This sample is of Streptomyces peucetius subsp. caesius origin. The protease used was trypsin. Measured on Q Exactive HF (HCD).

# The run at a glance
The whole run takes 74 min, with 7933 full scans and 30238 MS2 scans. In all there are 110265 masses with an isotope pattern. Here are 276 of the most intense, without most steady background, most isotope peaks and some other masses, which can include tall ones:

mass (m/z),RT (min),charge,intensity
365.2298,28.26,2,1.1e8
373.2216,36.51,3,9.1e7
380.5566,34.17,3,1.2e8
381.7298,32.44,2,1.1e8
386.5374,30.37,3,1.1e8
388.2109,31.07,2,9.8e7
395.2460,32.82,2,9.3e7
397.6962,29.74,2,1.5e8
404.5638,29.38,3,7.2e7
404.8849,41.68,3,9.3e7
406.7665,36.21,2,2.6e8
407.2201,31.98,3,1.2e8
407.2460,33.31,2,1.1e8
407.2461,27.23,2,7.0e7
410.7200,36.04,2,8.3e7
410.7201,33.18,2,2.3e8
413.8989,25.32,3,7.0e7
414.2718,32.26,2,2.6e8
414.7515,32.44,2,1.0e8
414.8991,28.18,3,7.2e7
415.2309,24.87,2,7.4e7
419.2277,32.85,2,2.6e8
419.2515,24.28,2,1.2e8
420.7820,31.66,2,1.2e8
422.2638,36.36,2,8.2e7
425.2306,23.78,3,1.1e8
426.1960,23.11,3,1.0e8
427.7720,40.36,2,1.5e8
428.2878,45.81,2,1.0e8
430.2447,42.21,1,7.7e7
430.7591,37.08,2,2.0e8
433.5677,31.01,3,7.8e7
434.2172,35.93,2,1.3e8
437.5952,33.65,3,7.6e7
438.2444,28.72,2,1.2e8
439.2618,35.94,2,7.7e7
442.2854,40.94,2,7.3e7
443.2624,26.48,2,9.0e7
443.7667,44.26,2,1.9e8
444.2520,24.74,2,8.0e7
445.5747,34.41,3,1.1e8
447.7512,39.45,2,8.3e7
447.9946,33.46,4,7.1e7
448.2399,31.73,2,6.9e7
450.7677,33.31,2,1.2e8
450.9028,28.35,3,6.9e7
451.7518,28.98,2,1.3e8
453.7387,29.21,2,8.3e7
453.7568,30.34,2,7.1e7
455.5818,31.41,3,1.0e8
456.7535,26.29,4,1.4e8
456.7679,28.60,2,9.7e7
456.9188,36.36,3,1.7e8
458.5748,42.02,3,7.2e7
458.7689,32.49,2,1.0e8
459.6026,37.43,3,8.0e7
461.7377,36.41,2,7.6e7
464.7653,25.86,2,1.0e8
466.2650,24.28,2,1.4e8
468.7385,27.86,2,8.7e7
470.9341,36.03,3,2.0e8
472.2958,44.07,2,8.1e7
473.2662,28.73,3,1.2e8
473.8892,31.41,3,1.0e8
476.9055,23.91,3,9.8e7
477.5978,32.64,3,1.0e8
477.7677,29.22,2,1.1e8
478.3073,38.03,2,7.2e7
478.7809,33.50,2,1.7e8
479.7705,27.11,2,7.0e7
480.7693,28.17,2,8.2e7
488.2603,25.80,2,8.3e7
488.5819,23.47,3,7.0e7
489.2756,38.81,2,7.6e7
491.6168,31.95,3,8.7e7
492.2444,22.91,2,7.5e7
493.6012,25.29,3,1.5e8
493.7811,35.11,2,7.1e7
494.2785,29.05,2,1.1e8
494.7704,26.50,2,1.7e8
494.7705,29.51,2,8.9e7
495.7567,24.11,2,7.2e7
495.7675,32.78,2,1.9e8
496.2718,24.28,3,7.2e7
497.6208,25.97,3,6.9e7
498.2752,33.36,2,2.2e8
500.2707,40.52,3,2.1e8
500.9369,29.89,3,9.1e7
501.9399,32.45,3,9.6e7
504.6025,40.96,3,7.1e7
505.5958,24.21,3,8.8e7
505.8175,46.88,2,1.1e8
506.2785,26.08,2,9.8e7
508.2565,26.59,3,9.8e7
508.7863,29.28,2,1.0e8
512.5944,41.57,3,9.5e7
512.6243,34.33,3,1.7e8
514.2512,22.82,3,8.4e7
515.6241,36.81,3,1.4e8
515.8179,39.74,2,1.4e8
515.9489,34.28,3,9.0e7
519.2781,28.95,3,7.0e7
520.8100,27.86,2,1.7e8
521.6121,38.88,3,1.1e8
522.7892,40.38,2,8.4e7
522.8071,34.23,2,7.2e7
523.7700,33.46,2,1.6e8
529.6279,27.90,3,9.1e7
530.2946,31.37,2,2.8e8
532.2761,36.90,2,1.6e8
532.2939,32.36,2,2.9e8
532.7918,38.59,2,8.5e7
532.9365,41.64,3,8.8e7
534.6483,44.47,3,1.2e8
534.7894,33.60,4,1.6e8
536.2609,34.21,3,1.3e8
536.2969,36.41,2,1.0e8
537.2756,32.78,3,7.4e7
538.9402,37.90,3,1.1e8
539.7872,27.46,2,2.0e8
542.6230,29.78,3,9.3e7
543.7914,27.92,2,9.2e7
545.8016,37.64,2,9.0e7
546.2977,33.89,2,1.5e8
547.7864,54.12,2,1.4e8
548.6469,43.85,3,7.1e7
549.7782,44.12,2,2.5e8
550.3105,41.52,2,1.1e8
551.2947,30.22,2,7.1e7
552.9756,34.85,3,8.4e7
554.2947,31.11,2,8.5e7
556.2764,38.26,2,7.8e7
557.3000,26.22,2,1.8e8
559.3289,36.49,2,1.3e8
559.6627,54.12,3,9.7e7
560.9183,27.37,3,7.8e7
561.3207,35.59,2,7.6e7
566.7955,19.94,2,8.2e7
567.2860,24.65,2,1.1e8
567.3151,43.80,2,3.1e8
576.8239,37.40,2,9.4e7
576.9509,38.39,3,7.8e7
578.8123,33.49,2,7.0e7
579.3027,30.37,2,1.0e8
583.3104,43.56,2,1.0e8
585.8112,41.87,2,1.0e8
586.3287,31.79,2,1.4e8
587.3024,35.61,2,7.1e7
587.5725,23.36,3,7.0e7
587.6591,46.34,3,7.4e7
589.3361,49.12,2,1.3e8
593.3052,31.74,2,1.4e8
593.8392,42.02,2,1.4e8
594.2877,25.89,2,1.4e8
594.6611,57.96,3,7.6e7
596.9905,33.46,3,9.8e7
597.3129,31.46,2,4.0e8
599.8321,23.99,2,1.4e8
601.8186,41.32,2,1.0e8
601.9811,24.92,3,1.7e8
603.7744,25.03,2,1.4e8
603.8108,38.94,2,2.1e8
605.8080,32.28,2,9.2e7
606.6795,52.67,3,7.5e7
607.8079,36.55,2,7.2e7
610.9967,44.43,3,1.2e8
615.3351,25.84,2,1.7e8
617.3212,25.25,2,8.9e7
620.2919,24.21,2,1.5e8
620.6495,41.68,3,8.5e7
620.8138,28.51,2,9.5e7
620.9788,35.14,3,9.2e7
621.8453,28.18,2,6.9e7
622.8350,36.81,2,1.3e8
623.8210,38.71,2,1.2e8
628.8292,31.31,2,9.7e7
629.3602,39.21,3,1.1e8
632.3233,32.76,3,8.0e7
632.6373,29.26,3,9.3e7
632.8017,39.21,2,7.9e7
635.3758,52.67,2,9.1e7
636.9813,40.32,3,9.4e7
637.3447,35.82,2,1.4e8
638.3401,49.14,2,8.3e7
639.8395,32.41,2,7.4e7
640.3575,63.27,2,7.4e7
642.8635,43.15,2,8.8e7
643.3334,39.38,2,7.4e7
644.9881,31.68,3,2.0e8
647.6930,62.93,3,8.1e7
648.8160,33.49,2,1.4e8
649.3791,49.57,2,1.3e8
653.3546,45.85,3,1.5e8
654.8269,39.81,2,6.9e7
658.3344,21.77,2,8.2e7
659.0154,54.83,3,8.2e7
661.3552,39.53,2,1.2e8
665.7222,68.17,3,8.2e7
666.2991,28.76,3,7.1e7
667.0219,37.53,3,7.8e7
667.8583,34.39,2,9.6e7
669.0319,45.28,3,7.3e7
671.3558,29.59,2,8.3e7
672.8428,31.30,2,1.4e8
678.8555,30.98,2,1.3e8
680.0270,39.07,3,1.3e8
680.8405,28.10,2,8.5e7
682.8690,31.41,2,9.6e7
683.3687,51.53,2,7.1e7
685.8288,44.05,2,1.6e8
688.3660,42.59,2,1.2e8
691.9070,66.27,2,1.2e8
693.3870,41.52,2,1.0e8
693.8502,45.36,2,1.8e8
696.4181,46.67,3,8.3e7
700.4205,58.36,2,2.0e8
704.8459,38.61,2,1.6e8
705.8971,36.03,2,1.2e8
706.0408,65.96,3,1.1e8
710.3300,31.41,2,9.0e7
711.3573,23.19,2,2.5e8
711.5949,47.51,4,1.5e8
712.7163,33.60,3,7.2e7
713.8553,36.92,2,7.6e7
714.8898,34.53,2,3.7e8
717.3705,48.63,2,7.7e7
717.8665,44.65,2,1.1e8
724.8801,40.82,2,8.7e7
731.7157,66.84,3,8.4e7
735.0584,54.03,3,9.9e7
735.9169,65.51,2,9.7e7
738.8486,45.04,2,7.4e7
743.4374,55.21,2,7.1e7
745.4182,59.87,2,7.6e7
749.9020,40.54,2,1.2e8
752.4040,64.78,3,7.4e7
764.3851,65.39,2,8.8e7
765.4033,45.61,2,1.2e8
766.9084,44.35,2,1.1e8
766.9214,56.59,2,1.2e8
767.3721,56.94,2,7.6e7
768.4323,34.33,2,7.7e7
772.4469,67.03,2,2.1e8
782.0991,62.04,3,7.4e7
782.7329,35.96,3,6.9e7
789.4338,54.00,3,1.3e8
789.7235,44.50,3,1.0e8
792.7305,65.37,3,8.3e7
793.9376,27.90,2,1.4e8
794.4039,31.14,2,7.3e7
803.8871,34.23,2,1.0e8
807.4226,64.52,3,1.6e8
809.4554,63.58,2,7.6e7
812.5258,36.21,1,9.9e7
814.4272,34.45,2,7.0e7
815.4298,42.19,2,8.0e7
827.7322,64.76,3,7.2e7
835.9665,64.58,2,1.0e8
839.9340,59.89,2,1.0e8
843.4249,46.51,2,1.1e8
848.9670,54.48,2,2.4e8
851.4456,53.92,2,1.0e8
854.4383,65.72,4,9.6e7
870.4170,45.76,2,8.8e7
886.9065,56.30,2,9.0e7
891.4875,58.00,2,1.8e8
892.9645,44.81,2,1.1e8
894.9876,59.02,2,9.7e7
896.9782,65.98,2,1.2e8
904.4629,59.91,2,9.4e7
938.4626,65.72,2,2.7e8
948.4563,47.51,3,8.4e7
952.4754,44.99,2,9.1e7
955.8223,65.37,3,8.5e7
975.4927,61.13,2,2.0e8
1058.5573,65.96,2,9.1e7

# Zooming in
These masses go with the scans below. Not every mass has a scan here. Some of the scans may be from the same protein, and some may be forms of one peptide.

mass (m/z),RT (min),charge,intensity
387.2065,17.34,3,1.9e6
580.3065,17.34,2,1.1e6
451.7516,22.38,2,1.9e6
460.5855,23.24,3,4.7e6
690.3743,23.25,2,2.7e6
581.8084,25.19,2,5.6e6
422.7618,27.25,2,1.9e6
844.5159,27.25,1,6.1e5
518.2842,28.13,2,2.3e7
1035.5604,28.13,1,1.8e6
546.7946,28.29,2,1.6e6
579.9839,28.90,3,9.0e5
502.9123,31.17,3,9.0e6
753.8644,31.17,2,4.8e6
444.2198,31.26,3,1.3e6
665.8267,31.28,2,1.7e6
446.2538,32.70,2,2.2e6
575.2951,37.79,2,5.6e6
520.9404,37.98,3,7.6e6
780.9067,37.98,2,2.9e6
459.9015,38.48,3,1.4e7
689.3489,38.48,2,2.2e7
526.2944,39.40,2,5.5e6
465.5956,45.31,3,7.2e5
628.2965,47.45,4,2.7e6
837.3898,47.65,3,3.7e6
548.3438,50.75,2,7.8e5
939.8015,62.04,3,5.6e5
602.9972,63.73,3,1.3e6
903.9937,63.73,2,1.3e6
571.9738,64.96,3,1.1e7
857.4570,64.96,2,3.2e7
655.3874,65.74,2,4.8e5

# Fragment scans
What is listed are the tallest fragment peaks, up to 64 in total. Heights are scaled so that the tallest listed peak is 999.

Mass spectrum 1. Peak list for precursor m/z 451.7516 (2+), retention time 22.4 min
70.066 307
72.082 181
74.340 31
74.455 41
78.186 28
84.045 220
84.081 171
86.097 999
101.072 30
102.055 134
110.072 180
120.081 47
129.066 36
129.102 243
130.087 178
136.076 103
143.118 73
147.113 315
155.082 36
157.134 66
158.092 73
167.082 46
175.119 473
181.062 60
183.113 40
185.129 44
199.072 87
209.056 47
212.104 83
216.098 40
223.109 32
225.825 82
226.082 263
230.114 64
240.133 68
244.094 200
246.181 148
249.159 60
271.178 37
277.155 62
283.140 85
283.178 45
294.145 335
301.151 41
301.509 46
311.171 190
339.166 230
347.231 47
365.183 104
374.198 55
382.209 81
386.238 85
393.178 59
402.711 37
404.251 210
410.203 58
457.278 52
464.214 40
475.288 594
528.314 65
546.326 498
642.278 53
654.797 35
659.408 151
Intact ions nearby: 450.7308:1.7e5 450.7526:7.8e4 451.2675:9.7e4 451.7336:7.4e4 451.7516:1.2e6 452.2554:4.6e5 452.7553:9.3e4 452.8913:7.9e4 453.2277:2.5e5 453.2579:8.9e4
Labelled peaks: 147.113 y1, 246.181 y2, 347.231 y3, 404.251 y4, 475.288 y5, 546.326 y6, 659.408 y7, 244.094 b2, 129.102 y1-H2O, 130.087 y1-NH3, 386.238 y4-H2O, 457.278 y5-H2O, 528.314 y6-H2O, 226.082 b2-H2O, 339.166 b3-H2O, 410.203 b4-H2O, 102.055 a1, 216.098 a2, 101.072 int(AG-CO), 129.066 int(AG), 157.134 int(LA-CO), 185.129 int(LA), 212.104 int(AGT-H2O), 230.114 int(AGT), 301.151 int(AAGT), 72.082 imm(V), 84.045 imm(E-H2O), 84.081 imm(K-NH3), 86.097 imm(L/I)
Match: ENLAAGTVK
Match confidence: 99%
Competing matches: n/a

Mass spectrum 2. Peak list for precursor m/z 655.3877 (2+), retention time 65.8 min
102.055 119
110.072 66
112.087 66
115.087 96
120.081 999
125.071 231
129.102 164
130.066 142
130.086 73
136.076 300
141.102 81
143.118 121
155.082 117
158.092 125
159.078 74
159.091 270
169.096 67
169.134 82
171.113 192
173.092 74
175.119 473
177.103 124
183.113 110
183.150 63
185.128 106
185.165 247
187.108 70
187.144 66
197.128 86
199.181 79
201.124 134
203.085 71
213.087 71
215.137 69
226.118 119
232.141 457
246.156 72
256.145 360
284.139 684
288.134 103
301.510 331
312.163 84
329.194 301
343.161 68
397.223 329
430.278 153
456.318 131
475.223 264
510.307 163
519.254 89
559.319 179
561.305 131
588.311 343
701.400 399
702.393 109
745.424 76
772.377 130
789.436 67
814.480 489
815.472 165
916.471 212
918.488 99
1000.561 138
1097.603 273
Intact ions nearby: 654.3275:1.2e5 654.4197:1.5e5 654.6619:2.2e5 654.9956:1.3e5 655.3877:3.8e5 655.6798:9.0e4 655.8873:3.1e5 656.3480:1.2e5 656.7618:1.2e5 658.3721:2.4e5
Labelled peaks: 175.119 y1, 232.141 y2, 475.223 y5, 588.311 y6, 701.400 y7, 814.480 y8, 1000.561 y9, 1097.603 y10, 158.092 y1-NH3, 185.165 a2, 397.223 int(PWL), 510.307 int(PWLL), 112.087 imm(R-NH3), 159.091 imm(W)
Match: LVPWLLIAGDGR
Match confidence: 99%
Competing matches: n/a

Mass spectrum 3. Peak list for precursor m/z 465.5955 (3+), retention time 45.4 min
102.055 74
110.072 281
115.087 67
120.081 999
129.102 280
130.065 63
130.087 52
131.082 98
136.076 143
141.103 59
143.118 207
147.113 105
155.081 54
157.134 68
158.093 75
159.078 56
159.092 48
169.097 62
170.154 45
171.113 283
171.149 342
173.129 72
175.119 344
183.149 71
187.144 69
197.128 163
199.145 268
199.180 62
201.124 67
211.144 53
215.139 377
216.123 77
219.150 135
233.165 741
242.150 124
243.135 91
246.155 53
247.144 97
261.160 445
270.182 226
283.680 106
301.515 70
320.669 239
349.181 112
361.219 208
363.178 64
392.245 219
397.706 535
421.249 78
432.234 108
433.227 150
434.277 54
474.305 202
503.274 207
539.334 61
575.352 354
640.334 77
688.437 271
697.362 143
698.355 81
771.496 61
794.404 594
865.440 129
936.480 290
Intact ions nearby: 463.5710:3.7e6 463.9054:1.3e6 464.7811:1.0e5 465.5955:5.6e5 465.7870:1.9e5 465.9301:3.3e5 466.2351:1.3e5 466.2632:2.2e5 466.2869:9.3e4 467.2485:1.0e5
Labelled peaks: 175.119 y1, 246.155 y2, 432.234 y3, 503.274 y4, 640.334 y5, 320.669 y5^2+, 697.362 y6, 349.181 y6^2+, 794.404 y7, 397.706 y7^2+, 865.440 y8, 433.227 y8^2+, 936.480 y9, 261.160 b2, 158.093 y1-NH3, 233.165 a2, 141.103 int(AP-CO), 143.118 int(VA-CO), 155.081 int(PG), 169.097 int(AP), 171.113 int(VA), 171.149 int(VV-CO), 199.145 int(VV), 219.150 int(FV-CO), 242.150 int(VAA), 247.144 int(FV), 270.182 int(VVA), 363.178 int(APGH), 110.072 imm(H), 120.081 imm(F), 159.092 imm(W)
Match: LFVVAAPGHAWAR
Match confidence: 99%
Competing matches: n/a

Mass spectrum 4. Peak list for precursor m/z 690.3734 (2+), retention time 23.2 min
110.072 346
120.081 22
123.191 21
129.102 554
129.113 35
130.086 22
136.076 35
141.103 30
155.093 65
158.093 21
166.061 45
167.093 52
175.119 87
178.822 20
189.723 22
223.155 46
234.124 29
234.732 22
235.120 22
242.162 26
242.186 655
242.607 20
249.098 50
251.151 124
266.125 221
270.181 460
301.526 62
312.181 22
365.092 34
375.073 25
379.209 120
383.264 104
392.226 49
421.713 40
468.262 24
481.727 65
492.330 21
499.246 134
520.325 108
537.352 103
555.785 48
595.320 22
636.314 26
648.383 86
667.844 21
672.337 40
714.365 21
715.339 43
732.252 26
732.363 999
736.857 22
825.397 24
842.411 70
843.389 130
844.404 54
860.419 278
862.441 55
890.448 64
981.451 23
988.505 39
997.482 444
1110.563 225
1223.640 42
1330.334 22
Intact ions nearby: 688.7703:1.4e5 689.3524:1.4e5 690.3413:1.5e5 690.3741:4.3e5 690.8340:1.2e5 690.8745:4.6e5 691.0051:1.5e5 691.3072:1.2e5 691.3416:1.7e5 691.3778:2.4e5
Labelled peaks: 175.119 y1, 732.363 y7, 860.419 y8, 997.482 y9, 499.246 y9^2+, 1110.563 y10, 555.785 y10^2+, 1223.640 y11, 270.181 b2, 383.264 b3, 520.325 b4, 648.383 b5, 158.093 y1-NH3, 715.339 y7-NH3, 842.411 y8-H2O, 843.389 y8-NH3, 421.713 y8-H2O^2+, 129.102 a1, 242.186 a2, 492.330 a4, 223.155 int(IH-CO), 251.151 int(IH), 266.125 int(HQ), 379.209 int(IHQ), 110.072 imm(H), 129.113 imm(R)
Match: [+57.0215]-VLIHQPSSQTGR
Match confidence: 85%
Competing matches: something unlisted - 15%

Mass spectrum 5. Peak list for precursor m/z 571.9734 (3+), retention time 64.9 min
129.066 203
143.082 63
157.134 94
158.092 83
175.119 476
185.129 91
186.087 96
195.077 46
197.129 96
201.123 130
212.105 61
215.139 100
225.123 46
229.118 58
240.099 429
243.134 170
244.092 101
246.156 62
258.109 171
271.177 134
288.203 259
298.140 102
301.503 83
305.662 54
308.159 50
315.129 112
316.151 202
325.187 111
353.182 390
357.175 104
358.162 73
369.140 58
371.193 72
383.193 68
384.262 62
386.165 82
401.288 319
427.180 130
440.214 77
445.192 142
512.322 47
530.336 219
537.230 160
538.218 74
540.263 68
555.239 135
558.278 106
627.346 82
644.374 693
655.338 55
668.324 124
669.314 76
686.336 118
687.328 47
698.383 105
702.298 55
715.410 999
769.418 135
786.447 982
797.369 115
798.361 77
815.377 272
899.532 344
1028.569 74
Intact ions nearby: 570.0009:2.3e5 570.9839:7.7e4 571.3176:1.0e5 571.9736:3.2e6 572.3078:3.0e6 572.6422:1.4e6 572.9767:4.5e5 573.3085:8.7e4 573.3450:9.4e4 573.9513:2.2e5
Labelled peaks: 175.119 y1, 288.203 y2, 401.288 y3, 530.336 y4, 644.374 y5, 715.410 y6, 786.447 y7, 899.532 y8, 1028.569 y9, 258.109 b2, 371.193 b3, 686.336 b6, 815.377 b7, 158.092 y1-NH3, 271.177 y2-NH3, 384.262 y3-NH3, 512.322 y4-H2O, 627.346 y5-NH3, 698.383 y6-NH3, 769.418 y7-NH3, 240.099 b2-H2O, 353.182 b3-H2O, 440.214 b4-H2O, 555.239 b5-H2O, 668.324 b6-H2O, 669.314 b6-NH3, 797.369 b7-H2O, 143.082 int(AA), 157.134 int(IA-CO), 185.129 int(IA), 186.087 int(AN), 201.123 int(LS), 215.139 int(LE-CO), 225.123 int(LE-H2O), 229.118 int(DL), 243.134 int(LE), 244.092 int(NE), 298.140 int(LSD-H2O), 315.129 int(ANE), 316.151 int(LSD), 357.175 int(NEI), 358.162 int(DLE), 386.165 int(AANE), 445.192 int(SDLE)
Match: EQLSDLEIAANEILR
Match confidence: 99%
Competing matches: n/a

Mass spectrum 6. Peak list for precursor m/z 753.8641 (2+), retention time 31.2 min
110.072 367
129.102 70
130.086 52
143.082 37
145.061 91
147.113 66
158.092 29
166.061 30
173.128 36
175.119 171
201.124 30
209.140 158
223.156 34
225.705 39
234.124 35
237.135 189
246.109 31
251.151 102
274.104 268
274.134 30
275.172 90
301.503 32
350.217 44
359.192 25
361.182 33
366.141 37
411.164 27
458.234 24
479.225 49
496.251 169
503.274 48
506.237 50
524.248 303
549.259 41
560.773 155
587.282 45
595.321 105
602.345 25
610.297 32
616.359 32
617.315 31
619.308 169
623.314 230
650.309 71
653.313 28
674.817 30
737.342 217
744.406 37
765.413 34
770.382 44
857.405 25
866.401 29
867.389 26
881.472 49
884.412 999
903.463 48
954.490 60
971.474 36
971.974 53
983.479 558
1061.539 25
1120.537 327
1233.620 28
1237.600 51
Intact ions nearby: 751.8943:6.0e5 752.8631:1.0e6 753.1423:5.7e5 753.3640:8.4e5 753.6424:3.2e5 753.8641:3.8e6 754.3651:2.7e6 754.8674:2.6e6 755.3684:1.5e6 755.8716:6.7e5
Labelled peaks: 175.119 y1, 361.182 y3, 549.259 y5, 650.309 y6, 737.342 y7, 884.412 y8, 983.479 y9, 1120.537 y10, 560.773 y10^2+, 1233.620 y11, 617.315 y11^2+, 145.061 b2, 274.104 b3, 524.248 b5, 623.314 b6, 770.382 b7, 158.092 y1-NH3, 866.401 y8-H2O, 867.389 y8-NH3, 506.237 b5-H2O, 246.109 a3, 496.251 a5, 595.321 a6, 209.140 int(HV-CO), 223.156 int(IH-CO), 237.135 int(HV), 251.151 int(IH), 350.217 int(IHV), 110.072 imm(H)
Match: SGEIHVFSTSTGER
Match confidence: 99%
Competing matches: n/a

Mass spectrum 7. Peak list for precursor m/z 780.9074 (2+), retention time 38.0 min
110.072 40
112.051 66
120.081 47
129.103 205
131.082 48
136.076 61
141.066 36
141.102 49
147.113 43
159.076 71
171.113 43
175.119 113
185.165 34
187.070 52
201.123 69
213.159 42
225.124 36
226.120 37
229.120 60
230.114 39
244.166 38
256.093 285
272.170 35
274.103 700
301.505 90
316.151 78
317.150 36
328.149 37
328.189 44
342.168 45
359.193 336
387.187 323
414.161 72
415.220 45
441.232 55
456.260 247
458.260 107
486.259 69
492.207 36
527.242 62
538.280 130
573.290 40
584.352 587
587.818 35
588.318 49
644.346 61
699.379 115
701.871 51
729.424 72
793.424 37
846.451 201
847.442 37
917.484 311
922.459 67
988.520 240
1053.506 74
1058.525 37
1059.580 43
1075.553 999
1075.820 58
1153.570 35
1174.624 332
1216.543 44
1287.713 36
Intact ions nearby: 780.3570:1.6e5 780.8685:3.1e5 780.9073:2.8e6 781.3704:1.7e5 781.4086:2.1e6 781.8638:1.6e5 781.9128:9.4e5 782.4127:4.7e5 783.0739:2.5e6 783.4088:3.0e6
Labelled peaks: 175.119 y1, 272.170 y2, 456.260 y4, 584.352 y5, 699.379 y6, 846.451 y7, 917.484 y8, 988.520 y9, 1075.553 y10, 538.280 y10^2+, 1174.624 y11, 587.818 y11^2+, 1287.713 y12, 701.871 y13^2+, 159.076 b2, 274.103 b3, 387.187 b4, 486.259 b5, 573.290 b6, 1058.525 y10-NH3, 141.066 b2-H2O, 256.093 b3-H2O, 131.082 a2, 359.193 a4, 458.260 a5, 185.165 int(LV-CO), 201.123 int(DL-CO), 213.159 int(LV), 229.120 int(DL), 230.114 int(SAA), 316.151 int(SDL), 328.189 int(DLV), 415.220 int(SDLV), 120.081 imm(F), 588.318 y11^2+ isotope
Match: ASDLVSAAFDKPSPR
Match confidence: 99%
Competing matches: n/a

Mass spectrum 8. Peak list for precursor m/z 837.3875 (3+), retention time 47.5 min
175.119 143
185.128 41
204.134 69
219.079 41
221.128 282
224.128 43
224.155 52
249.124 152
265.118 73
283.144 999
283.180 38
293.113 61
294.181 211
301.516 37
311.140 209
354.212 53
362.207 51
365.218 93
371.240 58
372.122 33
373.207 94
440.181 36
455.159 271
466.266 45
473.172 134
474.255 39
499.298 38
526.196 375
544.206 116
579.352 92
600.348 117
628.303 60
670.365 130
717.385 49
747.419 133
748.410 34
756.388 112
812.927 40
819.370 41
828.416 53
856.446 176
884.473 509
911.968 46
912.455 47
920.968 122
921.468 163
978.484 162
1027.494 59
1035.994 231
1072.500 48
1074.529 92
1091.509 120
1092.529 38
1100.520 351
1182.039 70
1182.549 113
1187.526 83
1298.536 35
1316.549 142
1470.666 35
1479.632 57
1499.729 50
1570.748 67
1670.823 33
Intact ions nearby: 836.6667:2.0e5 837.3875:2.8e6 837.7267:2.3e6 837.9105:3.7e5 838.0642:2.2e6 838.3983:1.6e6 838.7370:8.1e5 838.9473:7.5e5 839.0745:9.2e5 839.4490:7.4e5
Labelled peaks: 175.119 y1, 371.240 y3, 499.298 y4, 600.348 y5, 747.419 y6, 884.473 y7, 670.365 y11^2+, 756.388 y13^2+, 812.927 y14^2+, 856.446 y15^2+, 920.968 y16^2+, 978.484 y17^2+, 1035.994 y18^2+, 1100.520 y19^2+, 1182.039 y20^2+, 311.140 b2, 440.181 b3, 354.212 y3-NH3, 911.968 y16-H2O^2+, 912.455 y16-NH3^2+, 1091.509 y19-H2O^2+, 283.144 a2, 185.128 int(LA), 221.128 int(FT-CO), 249.124 int(FT), 265.118 int(YE-CO), 293.113 int(YE), 921.468 y16^2+ isotope, 1182.549 y20^2+ isotope
Match: FYEDDESIGDRLADHFTQPVR
Match confidence: 90%
Competing matches: n/a

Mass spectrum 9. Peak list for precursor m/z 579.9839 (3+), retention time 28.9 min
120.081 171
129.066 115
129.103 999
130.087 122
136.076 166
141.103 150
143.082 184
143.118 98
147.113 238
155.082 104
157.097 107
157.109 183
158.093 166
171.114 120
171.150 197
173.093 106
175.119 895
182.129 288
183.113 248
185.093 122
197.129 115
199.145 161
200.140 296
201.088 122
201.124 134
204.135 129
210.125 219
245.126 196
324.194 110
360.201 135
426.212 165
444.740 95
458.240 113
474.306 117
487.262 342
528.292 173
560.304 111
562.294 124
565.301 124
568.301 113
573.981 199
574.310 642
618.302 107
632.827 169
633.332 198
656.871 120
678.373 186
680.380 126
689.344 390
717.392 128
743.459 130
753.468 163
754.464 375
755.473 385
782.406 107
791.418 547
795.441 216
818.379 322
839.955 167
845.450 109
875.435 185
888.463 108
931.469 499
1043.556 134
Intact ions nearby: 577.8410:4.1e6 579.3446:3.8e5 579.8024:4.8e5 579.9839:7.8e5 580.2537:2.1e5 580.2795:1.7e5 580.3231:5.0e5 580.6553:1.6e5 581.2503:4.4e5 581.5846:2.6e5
Labelled peaks: 175.119 y1, 474.306 y4, 717.392 y6, 845.450 y7, 1043.556 y9, 656.871 y11^2+, 791.418 y14^2+, 426.212 b4, 568.301 b10^2+, 632.827 b11^2+, 157.109 y1-H2O, 158.093 y1-NH3, 245.126 y2-NH3, 678.373 b6-NH3, 573.981 prec-H2O^3+, 574.310 prec-NH3^3+, 633.332 b11^2+ isotope
Match: RPGDRLPTQNELVSR
Match confidence: 99%
Competing matches: n/a

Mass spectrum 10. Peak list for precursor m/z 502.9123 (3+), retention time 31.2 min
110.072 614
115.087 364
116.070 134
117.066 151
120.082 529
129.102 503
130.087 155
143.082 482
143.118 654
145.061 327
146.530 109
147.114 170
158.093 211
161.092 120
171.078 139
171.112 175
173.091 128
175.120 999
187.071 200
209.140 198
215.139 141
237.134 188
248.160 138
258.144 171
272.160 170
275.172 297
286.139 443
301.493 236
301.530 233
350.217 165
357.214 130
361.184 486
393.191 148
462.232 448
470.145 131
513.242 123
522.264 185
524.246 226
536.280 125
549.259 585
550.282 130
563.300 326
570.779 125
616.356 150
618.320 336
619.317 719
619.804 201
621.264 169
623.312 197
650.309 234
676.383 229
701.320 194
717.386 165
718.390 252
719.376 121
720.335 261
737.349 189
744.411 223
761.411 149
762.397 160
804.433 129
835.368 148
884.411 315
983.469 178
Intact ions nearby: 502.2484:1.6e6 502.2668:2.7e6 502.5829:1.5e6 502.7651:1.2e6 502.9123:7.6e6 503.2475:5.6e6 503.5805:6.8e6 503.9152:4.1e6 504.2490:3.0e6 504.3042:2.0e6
Same neutral mass as scan 6, in a different charge state and at about the same time. Shared peaks include scan 6's b6, y1, y3, y5, y6, y7, y8 and y9.
Labelled peaks: 175.120 y1, 361.184 y3, 462.232 y4, 549.259 y5, 650.309 y6, 737.349 y7, 884.411 y8, 983.469 y9, 145.061 b2, 524.246 b5, 623.312 b6, 158.093 y1-NH3, 117.066 a2, 350.217 int(IHV), 110.072 imm(H), 120.082 imm(F)
Match: SGEIHVFSTSTGER
Match confidence: 99%
Competing matches: n/a

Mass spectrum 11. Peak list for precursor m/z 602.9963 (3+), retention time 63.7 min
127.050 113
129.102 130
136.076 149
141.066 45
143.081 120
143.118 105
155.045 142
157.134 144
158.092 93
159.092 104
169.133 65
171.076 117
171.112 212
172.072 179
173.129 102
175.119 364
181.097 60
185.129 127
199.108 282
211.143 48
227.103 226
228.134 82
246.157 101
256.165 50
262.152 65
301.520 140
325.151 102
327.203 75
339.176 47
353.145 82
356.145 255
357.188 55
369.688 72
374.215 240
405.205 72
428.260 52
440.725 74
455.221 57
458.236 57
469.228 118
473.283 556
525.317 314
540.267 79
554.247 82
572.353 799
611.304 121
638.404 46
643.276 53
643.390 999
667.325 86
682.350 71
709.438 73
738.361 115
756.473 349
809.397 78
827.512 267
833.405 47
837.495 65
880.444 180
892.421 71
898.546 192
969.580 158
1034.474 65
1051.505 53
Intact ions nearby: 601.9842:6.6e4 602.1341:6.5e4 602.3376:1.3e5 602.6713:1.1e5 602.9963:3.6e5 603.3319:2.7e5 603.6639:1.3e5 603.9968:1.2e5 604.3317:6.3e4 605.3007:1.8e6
Labelled peaks: 175.119 y1, 246.157 y2, 374.215 y3, 473.283 y4, 572.353 y5, 643.390 y6, 756.473 y7, 827.512 y8, 898.546 y9, 969.580 y10, 172.072 b2, 1051.505 b11, 158.092 y1-NH3, 357.188 y3-NH3, 155.045 b2-NH3, 353.145 b4-NH3, 1034.474 b11-NH3, 143.081 int(AA), 143.118 int(AV-CO), 157.134 int(LA-CO), 171.112 int(AV), 181.097 int(PT-H2O), 185.129 int(LA), 199.108 int(PT), 227.103 int(PE), 228.134 int(VQ), 256.165 int(LAA), 327.203 int(VVQ), 356.145 int(PEE), 469.228 int(PEEL), 540.267 int(PEELA), 554.247 int(PTPEE), 611.304 int(PEELAA), 667.325 int(PTPEEL)
Match: GNPTPEELAAALAVVQAR
Match confidence: 99%
Competing matches: n/a

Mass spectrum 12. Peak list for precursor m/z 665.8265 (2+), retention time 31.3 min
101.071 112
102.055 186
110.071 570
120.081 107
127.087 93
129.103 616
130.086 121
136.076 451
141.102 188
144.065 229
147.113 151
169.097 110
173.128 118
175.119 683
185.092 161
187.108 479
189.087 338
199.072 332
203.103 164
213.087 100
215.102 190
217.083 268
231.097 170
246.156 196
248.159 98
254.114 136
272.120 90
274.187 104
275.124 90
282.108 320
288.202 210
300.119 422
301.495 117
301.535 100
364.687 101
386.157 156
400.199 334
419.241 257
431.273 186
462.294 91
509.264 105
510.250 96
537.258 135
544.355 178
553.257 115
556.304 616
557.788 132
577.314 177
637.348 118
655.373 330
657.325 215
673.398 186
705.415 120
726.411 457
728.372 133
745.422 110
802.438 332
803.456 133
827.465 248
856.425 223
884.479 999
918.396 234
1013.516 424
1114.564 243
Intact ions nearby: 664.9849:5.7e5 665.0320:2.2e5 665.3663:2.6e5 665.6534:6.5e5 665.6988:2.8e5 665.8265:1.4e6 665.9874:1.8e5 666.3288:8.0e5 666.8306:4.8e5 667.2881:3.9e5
Labelled peaks: 175.119 y1, 288.202 y2, 419.241 y3, 556.304 y4, 655.373 y5, 726.411 y6, 827.465 y7, 884.479 y8, 1013.516 y9, 1114.564 y10, 557.788 y10^2+, 217.083 b2, 199.072 b2-H2O, 300.119 b3-H2O, 189.087 a2, 185.092 int(TT-H2O), 203.103 int(TT), 213.087 int(TE-H2O), 231.097 int(TE), 102.055 imm(E), 110.071 imm(H)
Match: DTTEGTAVHMLR
Match confidence: 99%
Competing matches: n/a

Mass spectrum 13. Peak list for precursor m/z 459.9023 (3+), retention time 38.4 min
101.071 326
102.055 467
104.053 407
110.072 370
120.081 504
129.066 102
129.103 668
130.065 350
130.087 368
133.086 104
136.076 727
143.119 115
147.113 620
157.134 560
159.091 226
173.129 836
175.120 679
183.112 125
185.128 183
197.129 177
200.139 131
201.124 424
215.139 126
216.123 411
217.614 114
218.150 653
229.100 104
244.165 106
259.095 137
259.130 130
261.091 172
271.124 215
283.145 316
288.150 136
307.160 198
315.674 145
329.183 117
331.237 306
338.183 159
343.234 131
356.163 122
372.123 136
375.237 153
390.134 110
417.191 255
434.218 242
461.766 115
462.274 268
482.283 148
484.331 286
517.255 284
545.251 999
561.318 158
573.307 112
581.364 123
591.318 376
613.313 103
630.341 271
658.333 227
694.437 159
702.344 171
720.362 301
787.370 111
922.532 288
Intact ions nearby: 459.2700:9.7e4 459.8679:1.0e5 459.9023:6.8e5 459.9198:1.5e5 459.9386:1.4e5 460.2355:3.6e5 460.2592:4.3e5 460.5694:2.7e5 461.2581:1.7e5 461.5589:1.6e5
Labelled peaks: 147.113 y1, 218.150 y2, 331.237 y3, 462.274 y4, 591.318 y5, 720.362 y6, 288.150 b2, 417.191 b3, 545.251 b4, 658.333 b5, 787.370 b6, 129.103 y1-H2O, 130.087 y1-NH3, 200.139 y2-H2O, 201.124 y2-NH3, 573.307 y5-H2O, 702.344 y6-H2O, 271.124 b2-NH3, 517.255 a4, 630.341 a5, 372.123 int(EEM-H2O), 390.134 int(EEM), 101.071 imm(Q), 102.055 imm(E), 104.053 imm(M)
Match: MREQLEEMLAK
Match confidence: 99%
Competing matches: n/a

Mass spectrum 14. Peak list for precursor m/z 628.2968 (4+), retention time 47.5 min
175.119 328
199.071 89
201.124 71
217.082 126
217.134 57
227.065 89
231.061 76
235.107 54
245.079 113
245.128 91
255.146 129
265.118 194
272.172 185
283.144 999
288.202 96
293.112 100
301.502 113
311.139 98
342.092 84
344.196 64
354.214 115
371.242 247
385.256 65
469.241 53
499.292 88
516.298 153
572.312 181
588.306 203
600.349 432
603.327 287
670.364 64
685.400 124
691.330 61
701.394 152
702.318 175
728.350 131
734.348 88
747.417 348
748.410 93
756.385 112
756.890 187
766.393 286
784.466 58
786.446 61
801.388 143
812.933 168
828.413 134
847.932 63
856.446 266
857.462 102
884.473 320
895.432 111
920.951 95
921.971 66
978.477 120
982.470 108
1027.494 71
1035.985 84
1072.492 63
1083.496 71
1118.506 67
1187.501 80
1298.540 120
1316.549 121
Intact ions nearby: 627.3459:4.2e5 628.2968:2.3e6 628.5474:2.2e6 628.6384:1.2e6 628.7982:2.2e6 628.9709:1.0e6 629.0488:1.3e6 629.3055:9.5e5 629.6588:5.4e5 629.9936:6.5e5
The same neutral mass as scan 8, at another charge and at about the same time. Recurring here: scan 8's y7, y11^2+, y13^2+, y14^2+, y15^2+, y16^2+, y17^2+ and y18^2+.
Labelled peaks: 175.119 y1, 371.242 y3, 499.292 y4, 600.349 y5, 747.417 y6, 884.473 y7, 670.364 y11^2+, 756.385 y13^2+, 812.933 y14^2+, 856.446 y15^2+, 920.951 y16^2+, 978.477 y17^2+, 1035.985 y18^2+, 311.139 b2, 354.214 y3-NH3, 982.470 y8-NH3, 847.932 y15-NH3^2+, 1027.494 y18-NH3^2+, 283.144 a2, 199.071 int(ES-H2O), 201.124 int(SI), 217.082 int(ES), 227.065 int(ED-H2O), 231.061 int(DD), 245.079 int(ED), 265.118 int(YE-CO), 293.112 int(YE), 756.890 y13^2+ isotope
Match: FYEDDESIGDRLADHFTQPVR
Match confidence: 98%
Competing matches: n/a
Probably mixed in: KGSGEGWVTSEYSMLPR/3 at m/z 628.64, with 272.172 y2, 385.256 y3, 516.298 y4, 603.327 y5, 702.318 b7, 766.393 y6, 801.388 b8, 895.432 y7, 1118.506 b11

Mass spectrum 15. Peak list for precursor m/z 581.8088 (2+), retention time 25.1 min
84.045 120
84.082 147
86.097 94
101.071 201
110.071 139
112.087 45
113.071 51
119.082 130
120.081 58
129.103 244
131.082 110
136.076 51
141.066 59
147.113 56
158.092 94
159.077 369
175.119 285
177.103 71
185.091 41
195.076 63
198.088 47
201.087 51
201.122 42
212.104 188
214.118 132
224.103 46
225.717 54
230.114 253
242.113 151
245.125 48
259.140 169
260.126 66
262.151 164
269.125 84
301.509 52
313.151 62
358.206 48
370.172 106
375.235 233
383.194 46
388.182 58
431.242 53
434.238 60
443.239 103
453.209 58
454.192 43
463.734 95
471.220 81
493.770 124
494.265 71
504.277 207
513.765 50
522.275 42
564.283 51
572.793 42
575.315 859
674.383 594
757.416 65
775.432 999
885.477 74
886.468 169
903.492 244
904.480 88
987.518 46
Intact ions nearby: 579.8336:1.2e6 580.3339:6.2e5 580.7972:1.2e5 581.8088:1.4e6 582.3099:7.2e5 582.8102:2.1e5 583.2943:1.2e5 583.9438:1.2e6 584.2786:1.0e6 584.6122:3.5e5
Labelled peaks: 175.119 y1, 262.151 y2, 375.235 y3, 504.277 y4, 575.315 y5, 674.383 y6, 775.432 y7, 903.492 y8, 159.077 b2, 260.126 b3, 388.182 b4, 158.092 y1-NH3, 245.125 y2-NH3, 358.206 y3-NH3, 757.416 y7-H2O, 885.477 y8-H2O, 886.468 y8-NH3, 443.239 y8-H2O^2+, 987.518 y9-NH3, 493.770 y9-H2O^2+, 494.265 y9-NH3^2+, 522.275 y10-H2O^2+, 141.066 b2-H2O, 242.113 b3-H2O, 370.172 b4-H2O, 471.220 b5-H2O, 131.082 a2, 201.087 int(AE), 201.122 int(TV), 212.104 int(TQ-H2O), 230.114 int(TQ), 84.045 imm(E-H2O), 86.097 imm(L/I), 101.071 imm(Q), 112.087 imm(R-NH3)
Match: TGTQTVAEISR
Match confidence: 99%
Competing matches: n/a

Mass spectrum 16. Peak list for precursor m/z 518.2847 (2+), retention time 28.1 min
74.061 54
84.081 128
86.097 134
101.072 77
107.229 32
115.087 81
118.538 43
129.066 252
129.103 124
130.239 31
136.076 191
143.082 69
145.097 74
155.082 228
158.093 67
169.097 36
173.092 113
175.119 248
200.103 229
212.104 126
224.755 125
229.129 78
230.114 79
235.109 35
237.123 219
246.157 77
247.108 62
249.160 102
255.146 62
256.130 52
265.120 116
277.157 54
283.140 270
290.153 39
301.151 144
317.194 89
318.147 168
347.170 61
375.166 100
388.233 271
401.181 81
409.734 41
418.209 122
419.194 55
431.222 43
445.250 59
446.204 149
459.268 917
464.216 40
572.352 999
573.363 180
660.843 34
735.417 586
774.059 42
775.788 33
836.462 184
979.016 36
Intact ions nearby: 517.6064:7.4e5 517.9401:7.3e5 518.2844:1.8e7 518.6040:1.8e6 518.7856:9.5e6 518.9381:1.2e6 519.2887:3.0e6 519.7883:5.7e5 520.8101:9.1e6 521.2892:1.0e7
Labelled peaks: 175.119 y1, 246.157 y2, 317.194 y3, 388.233 y4, 459.268 y5, 572.352 y6, 735.417 y7, 836.462 y8, 129.066 b2, 200.103 b3, 301.151 b4, 464.216 b5, 158.093 y1-NH3, 229.129 y2-NH3, 409.734 y8-H2O^2+, 445.250 y9-H2O^2+, 283.140 b4-H2O, 446.204 b5-H2O, 101.072 a2, 115.087 int(AA-CO), 143.082 int(AA), 145.097 int(AT-CO), 155.082 int(AT-H2O), 173.092 int(AT), 212.104 int(GAT-H2O), 230.114 int(GAT), 237.123 int(TY-CO), 247.108 int(TY-H2O), 249.160 int(YI-CO), 265.120 int(TY), 277.157 int(YI), 74.061 imm(T), 86.097 imm(L/I), 136.076 imm(Y)
Match: AGATYIAAAAR
Match confidence: 99%
Competing matches: n/a

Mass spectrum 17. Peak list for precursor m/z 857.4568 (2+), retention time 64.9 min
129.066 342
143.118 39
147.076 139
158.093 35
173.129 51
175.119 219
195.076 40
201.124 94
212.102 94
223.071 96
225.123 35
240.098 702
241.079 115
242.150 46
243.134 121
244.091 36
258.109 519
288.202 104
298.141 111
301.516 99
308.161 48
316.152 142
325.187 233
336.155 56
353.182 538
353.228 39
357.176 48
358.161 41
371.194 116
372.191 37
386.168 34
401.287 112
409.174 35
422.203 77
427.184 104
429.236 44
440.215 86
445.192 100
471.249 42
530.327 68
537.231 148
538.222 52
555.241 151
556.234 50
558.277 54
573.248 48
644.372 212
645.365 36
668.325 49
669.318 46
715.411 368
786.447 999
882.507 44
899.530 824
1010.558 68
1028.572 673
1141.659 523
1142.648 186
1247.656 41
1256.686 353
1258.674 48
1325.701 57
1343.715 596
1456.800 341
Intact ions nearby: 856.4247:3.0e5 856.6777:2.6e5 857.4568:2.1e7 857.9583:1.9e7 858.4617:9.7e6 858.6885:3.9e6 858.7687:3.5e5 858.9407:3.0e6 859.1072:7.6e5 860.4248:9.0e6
Same neutral mass as scan 5, in a different charge state and at about the same time. Shared peaks include that scan's y2, y3, y4, y5, y6, y7, y8 and y9.
Labelled peaks: 175.119 y1, 288.202 y2, 401.287 y3, 530.327 y4, 644.372 y5, 715.411 y6, 786.447 y7, 899.530 y8, 1028.572 y9, 1141.659 y10, 1256.686 y11, 1343.715 y12, 1456.800 y13, 258.109 b2, 371.194 b3, 573.248 b5, 158.093 y1-NH3, 882.507 y8-NH3, 1010.558 y9-H2O, 1325.701 y12-H2O, 240.098 b2-H2O, 241.079 b2-NH3, 353.182 b3-H2O, 440.215 b4-H2O, 555.241 b5-H2O, 668.325 b6-H2O, 173.129 int(LS-CO), 201.124 int(LS), 225.123 int(LE-H2O), 242.150 int(QL), 243.134 int(LE), 244.091 int(NE), 298.141 int(LSD-H2O), 316.152 int(LSD), 357.176 int(NEI), 358.161 int(DLE), 386.168 int(AANE), 429.236 int(LSDL), 445.192 int(SDLE), 471.249 int(DLEI)
Match: EQLSDLEIAANEILR
Match confidence: 99%
Competing matches: n/a

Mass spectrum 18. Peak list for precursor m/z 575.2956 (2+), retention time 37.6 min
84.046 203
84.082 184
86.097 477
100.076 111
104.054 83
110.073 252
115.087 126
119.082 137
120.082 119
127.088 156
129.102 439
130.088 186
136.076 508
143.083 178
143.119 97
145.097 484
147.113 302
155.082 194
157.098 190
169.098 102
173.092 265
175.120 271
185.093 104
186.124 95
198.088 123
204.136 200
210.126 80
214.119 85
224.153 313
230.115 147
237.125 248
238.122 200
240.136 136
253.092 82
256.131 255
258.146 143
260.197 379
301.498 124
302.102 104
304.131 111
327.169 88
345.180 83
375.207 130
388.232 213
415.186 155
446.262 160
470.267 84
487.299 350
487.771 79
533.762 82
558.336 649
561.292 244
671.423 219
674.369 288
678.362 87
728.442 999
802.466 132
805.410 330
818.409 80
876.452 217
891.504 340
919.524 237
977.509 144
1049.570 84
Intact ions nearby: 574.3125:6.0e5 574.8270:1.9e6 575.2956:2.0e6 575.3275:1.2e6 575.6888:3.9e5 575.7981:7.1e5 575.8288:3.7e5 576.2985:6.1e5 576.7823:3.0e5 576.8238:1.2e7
Labelled peaks: 147.113 y1, 260.197 y2, 446.262 y4, 561.292 y5, 674.369 y6, 805.410 y7, 876.452 y8, 977.509 y9, 173.092 b2, 345.180 b4, 129.102 y1-H2O, 130.088 y1-NH3, 155.082 b2-H2O, 256.131 b3-H2O, 327.169 b4-H2O, 145.097 a2, 304.131 int(TAM), 415.186 int(LDAD), 84.082 imm(K-NH3), 86.097 imm(L/I), 104.054 imm(M)
Match: ATTAMLDADLK
Match confidence: 99%
Competing matches: n/a

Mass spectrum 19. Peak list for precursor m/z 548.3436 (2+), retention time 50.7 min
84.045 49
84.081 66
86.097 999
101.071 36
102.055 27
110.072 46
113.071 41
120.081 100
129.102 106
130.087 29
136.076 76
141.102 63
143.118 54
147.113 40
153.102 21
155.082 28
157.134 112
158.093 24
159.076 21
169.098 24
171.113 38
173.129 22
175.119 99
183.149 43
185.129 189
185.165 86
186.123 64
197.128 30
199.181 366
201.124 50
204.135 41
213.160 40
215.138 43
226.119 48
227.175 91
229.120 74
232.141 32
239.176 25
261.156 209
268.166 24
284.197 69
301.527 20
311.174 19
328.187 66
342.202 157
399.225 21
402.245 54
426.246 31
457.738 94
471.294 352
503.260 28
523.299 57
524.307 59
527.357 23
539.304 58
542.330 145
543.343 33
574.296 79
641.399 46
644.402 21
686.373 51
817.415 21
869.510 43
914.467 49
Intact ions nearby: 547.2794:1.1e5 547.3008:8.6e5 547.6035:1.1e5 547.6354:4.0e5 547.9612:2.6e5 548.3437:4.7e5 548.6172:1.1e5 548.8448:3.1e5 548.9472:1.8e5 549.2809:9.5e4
Labelled peaks: no assignments
Match: none found

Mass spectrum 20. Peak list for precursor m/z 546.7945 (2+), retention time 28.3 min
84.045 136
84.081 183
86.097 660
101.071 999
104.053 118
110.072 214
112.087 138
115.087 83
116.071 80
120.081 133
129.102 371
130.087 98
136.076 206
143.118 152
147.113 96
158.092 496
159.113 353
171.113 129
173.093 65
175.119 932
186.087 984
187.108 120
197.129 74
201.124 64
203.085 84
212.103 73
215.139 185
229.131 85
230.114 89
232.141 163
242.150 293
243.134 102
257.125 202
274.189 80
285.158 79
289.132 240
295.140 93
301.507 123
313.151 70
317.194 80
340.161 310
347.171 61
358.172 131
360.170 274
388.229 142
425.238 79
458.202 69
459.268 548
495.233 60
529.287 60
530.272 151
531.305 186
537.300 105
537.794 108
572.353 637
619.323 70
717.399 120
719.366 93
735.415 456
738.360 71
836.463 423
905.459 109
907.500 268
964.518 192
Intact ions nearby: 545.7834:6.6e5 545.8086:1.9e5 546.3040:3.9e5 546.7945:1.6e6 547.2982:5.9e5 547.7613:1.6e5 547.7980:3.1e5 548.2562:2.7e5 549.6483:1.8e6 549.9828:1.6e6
Relative to scan 16, the neutral mass is about 57.02 Da heavier. Recurring here: that scan's y1, y3, y4, y5, y6, y7 and y8. Shifted by that mass: scan 16's b2 to 186.087, b3 to 257.125, b4 to 358.172.
Labelled peaks: 175.119 y1, 317.194 y3, 388.229 y4, 459.268 y5, 572.353 y6, 735.415 y7, 836.463 y8, 907.500 y9, 964.518 y10, 186.087 b2, 257.125 b3, 358.172 b4, 340.161 b4-H2O, 101.071 a1, 158.092 a2, 229.131 a3, 537.794 prec-H2O^2+, 173.093 int(AT), 212.103 int(GAT-H2O), 230.114 int(GAT), 285.158 int(AAAA), 86.097 imm(L/I), 112.087 imm(R-NH3), 136.076 imm(Y)
Match: [+57.0215]-AGATYIAAAAR
Match confidence: 90%
Competing matches: n/a

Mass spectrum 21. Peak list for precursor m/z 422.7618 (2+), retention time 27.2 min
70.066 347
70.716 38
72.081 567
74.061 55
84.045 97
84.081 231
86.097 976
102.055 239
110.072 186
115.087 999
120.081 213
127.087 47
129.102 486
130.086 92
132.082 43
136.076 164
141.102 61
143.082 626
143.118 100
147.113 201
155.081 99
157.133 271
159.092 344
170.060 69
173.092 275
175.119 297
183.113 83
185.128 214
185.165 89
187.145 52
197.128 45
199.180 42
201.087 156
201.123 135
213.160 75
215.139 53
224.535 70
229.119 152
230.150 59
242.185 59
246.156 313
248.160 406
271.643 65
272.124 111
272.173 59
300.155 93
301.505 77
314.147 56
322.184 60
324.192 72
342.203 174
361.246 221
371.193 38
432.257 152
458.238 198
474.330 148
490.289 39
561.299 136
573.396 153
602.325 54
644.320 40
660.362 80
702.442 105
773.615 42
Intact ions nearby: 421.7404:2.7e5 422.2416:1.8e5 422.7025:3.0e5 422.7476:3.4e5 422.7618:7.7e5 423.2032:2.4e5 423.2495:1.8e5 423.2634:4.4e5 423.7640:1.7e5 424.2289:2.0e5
Labelled peaks: 147.113 y1, 248.160 y2, 361.246 y3, 474.330 y4, 573.396 y5, 702.442 y6, 143.082 b2, 272.124 b3, 371.193 b4, 129.102 y1-H2O, 130.086 y1-NH3, 230.150 y2-H2O, 115.087 a2, 173.092 int(AE-CO), 185.165 int(VI-CO), 187.145 int(IT-CO), 197.128 int(IT-H2O), 201.087 int(AE), 201.123 int(EV-CO), 213.160 int(VI), 215.139 int(IT), 229.119 int(EV), 300.155 int(AEV), 324.192 int(EVI-H2O), 342.203 int(EVI), 72.081 imm(V), 74.061 imm(T), 84.045 imm(E-H2O), 84.081 imm(K-NH3), 86.097 imm(L/I), 102.055 imm(E)
Match: AAEVIITK
Match confidence: 99%
Competing matches: n/a

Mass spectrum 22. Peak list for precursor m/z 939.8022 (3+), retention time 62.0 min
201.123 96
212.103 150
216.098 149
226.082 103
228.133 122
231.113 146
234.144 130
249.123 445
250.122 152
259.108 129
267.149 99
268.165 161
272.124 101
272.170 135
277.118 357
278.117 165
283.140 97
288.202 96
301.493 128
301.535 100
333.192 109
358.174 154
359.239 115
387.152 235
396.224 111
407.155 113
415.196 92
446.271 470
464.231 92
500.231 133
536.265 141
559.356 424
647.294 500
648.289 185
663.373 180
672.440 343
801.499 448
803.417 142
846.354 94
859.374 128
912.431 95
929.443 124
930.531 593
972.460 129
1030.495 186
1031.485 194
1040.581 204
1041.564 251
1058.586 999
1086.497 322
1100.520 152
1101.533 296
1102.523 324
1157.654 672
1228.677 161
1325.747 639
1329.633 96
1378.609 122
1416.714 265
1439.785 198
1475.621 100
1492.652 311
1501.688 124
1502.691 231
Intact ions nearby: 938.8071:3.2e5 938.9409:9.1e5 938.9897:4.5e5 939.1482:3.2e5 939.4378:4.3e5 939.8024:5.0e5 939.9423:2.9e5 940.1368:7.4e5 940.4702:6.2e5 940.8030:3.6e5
Labelled peaks: 288.202 y2, 359.239 y3, 446.271 y4, 559.356 y5, 672.440 y6, 930.531 y8, 1058.586 y9, 1157.654 y10, 1228.677 y11, 1325.747 y12, 663.373 y12^2+, 1439.785 y13, 647.294 b5, 859.374 b7, 972.460 b8, 1086.497 b9, 1378.609 b11, 1492.652 b12, 1040.581 y9-H2O, 1041.564 y9-NH3, 1475.621 b12-NH3, 267.149 a2, 201.123 int(IS), 212.103 int(NP), 228.133 int(LN), 268.165 int(PAV), 283.140 int(NPA), 387.152 int(QEE), 396.224 int(PAVQ), 407.155 int(NYE)
Match: FFSHQPDLNYENPAVQEEIISALR
Match confidence: 99%
Competing matches: n/a

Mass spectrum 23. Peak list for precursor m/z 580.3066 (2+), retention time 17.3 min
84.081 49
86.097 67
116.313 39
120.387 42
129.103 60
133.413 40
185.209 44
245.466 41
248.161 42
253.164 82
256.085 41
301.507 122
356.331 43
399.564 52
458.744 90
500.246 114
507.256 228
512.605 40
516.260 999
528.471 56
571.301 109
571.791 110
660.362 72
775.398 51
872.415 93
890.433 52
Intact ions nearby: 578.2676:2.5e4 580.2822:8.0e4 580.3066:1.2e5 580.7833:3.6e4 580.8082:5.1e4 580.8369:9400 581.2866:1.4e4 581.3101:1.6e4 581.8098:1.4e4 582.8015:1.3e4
Labelled peaks: 660.362 y5, 775.398 y6, 890.433 y7, 500.246 b4, 507.256 b8^2+, 129.103 y1-H2O, 872.415 y7-H2O, 253.164 b2-NH3, 571.301 prec-H2O^2+, 571.791 prec-NH3^2+, 84.081 imm(K-NH3), 86.097 imm(L/I)
Match: IRDDIERDK
Match confidence: 98%
Competing matches: n/a

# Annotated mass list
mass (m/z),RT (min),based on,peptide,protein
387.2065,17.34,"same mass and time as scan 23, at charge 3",IRDDIERDK,clpP
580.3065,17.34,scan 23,IRDDIERDK,clpP
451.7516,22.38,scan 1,ENLAAGTVK,-
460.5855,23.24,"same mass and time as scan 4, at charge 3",[+57.0215]-VLIHQPSSQTGR,clpP
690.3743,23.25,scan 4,[+57.0215]-VLIHQPSSQTGR,clpP
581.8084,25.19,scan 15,TGTQTVAEISR,-
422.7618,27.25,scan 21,AAEVIITK,phoU
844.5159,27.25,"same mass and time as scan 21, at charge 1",AAEVIITK,phoU
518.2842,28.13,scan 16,AGATYIAAAAR,-
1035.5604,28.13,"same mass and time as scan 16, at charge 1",AGATYIAAAAR,-
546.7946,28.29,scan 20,[+57.0215]-AGATYIAAAAR,-
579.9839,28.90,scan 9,RPGDRLPTQNELVSR,-
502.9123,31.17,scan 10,SGEIHVFSTSTGER,-
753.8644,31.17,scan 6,SGEIHVFSTSTGER,-
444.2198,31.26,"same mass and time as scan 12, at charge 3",DTTEGTAVHMLR,-
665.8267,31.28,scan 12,DTTEGTAVHMLR,-
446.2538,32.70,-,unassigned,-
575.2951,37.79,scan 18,ATTAMLDADLK,phoU
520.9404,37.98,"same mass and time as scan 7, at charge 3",ASDLVSAAFDKPSPR,-
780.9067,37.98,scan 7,ASDLVSAAFDKPSPR,-
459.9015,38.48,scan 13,MREQLEEMLAK,clpP
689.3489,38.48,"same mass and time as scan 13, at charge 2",MREQLEEMLAK,clpP
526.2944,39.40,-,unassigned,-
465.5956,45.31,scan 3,LFVVAAPGHAWAR,LysR family transcriptional regulator (A0ABY6I2J0)
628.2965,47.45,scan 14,FYEDDESIGDRLADHFTQPVR,-
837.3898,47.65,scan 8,FYEDDESIGDRLADHFTQPVR,-
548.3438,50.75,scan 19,unassigned,-
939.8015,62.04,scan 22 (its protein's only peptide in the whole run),FFSHQPDLNYENPAVQEEIISALR,treS (rests on one peptide)
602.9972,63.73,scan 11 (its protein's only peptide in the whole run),GNPTPEELAAALAVVQAR,Acyl-CoA carboxylase subunit epsilon (A0ABY6IAN5) (rests on one peptide)
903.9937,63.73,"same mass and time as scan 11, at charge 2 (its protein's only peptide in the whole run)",GNPTPEELAAALAVVQAR,Acyl-CoA carboxylase subunit epsilon (A0ABY6IAN5) (rests on one peptide)
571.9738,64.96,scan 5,EQLSDLEIAANEILR,clpP
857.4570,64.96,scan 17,EQLSDLEIAANEILR,clpP
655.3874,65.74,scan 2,LVPWLLIAGDGR,-

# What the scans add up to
- Scans 4, 5, 13, 17 and 23: 4 peptides of ATP-dependent Clp protease proteolytic subunit (clpP, A0ABY6I8N9). These scans cover residues 142-179 and 188-196 of its 224 residues.
- Scans 18 and 21: 2 peptides of Phosphate-specific transport system accessory protein PhoU (phoU, A0ABY6IB56). These scans cover residues 30-40 and 135-142 of its 225 residues.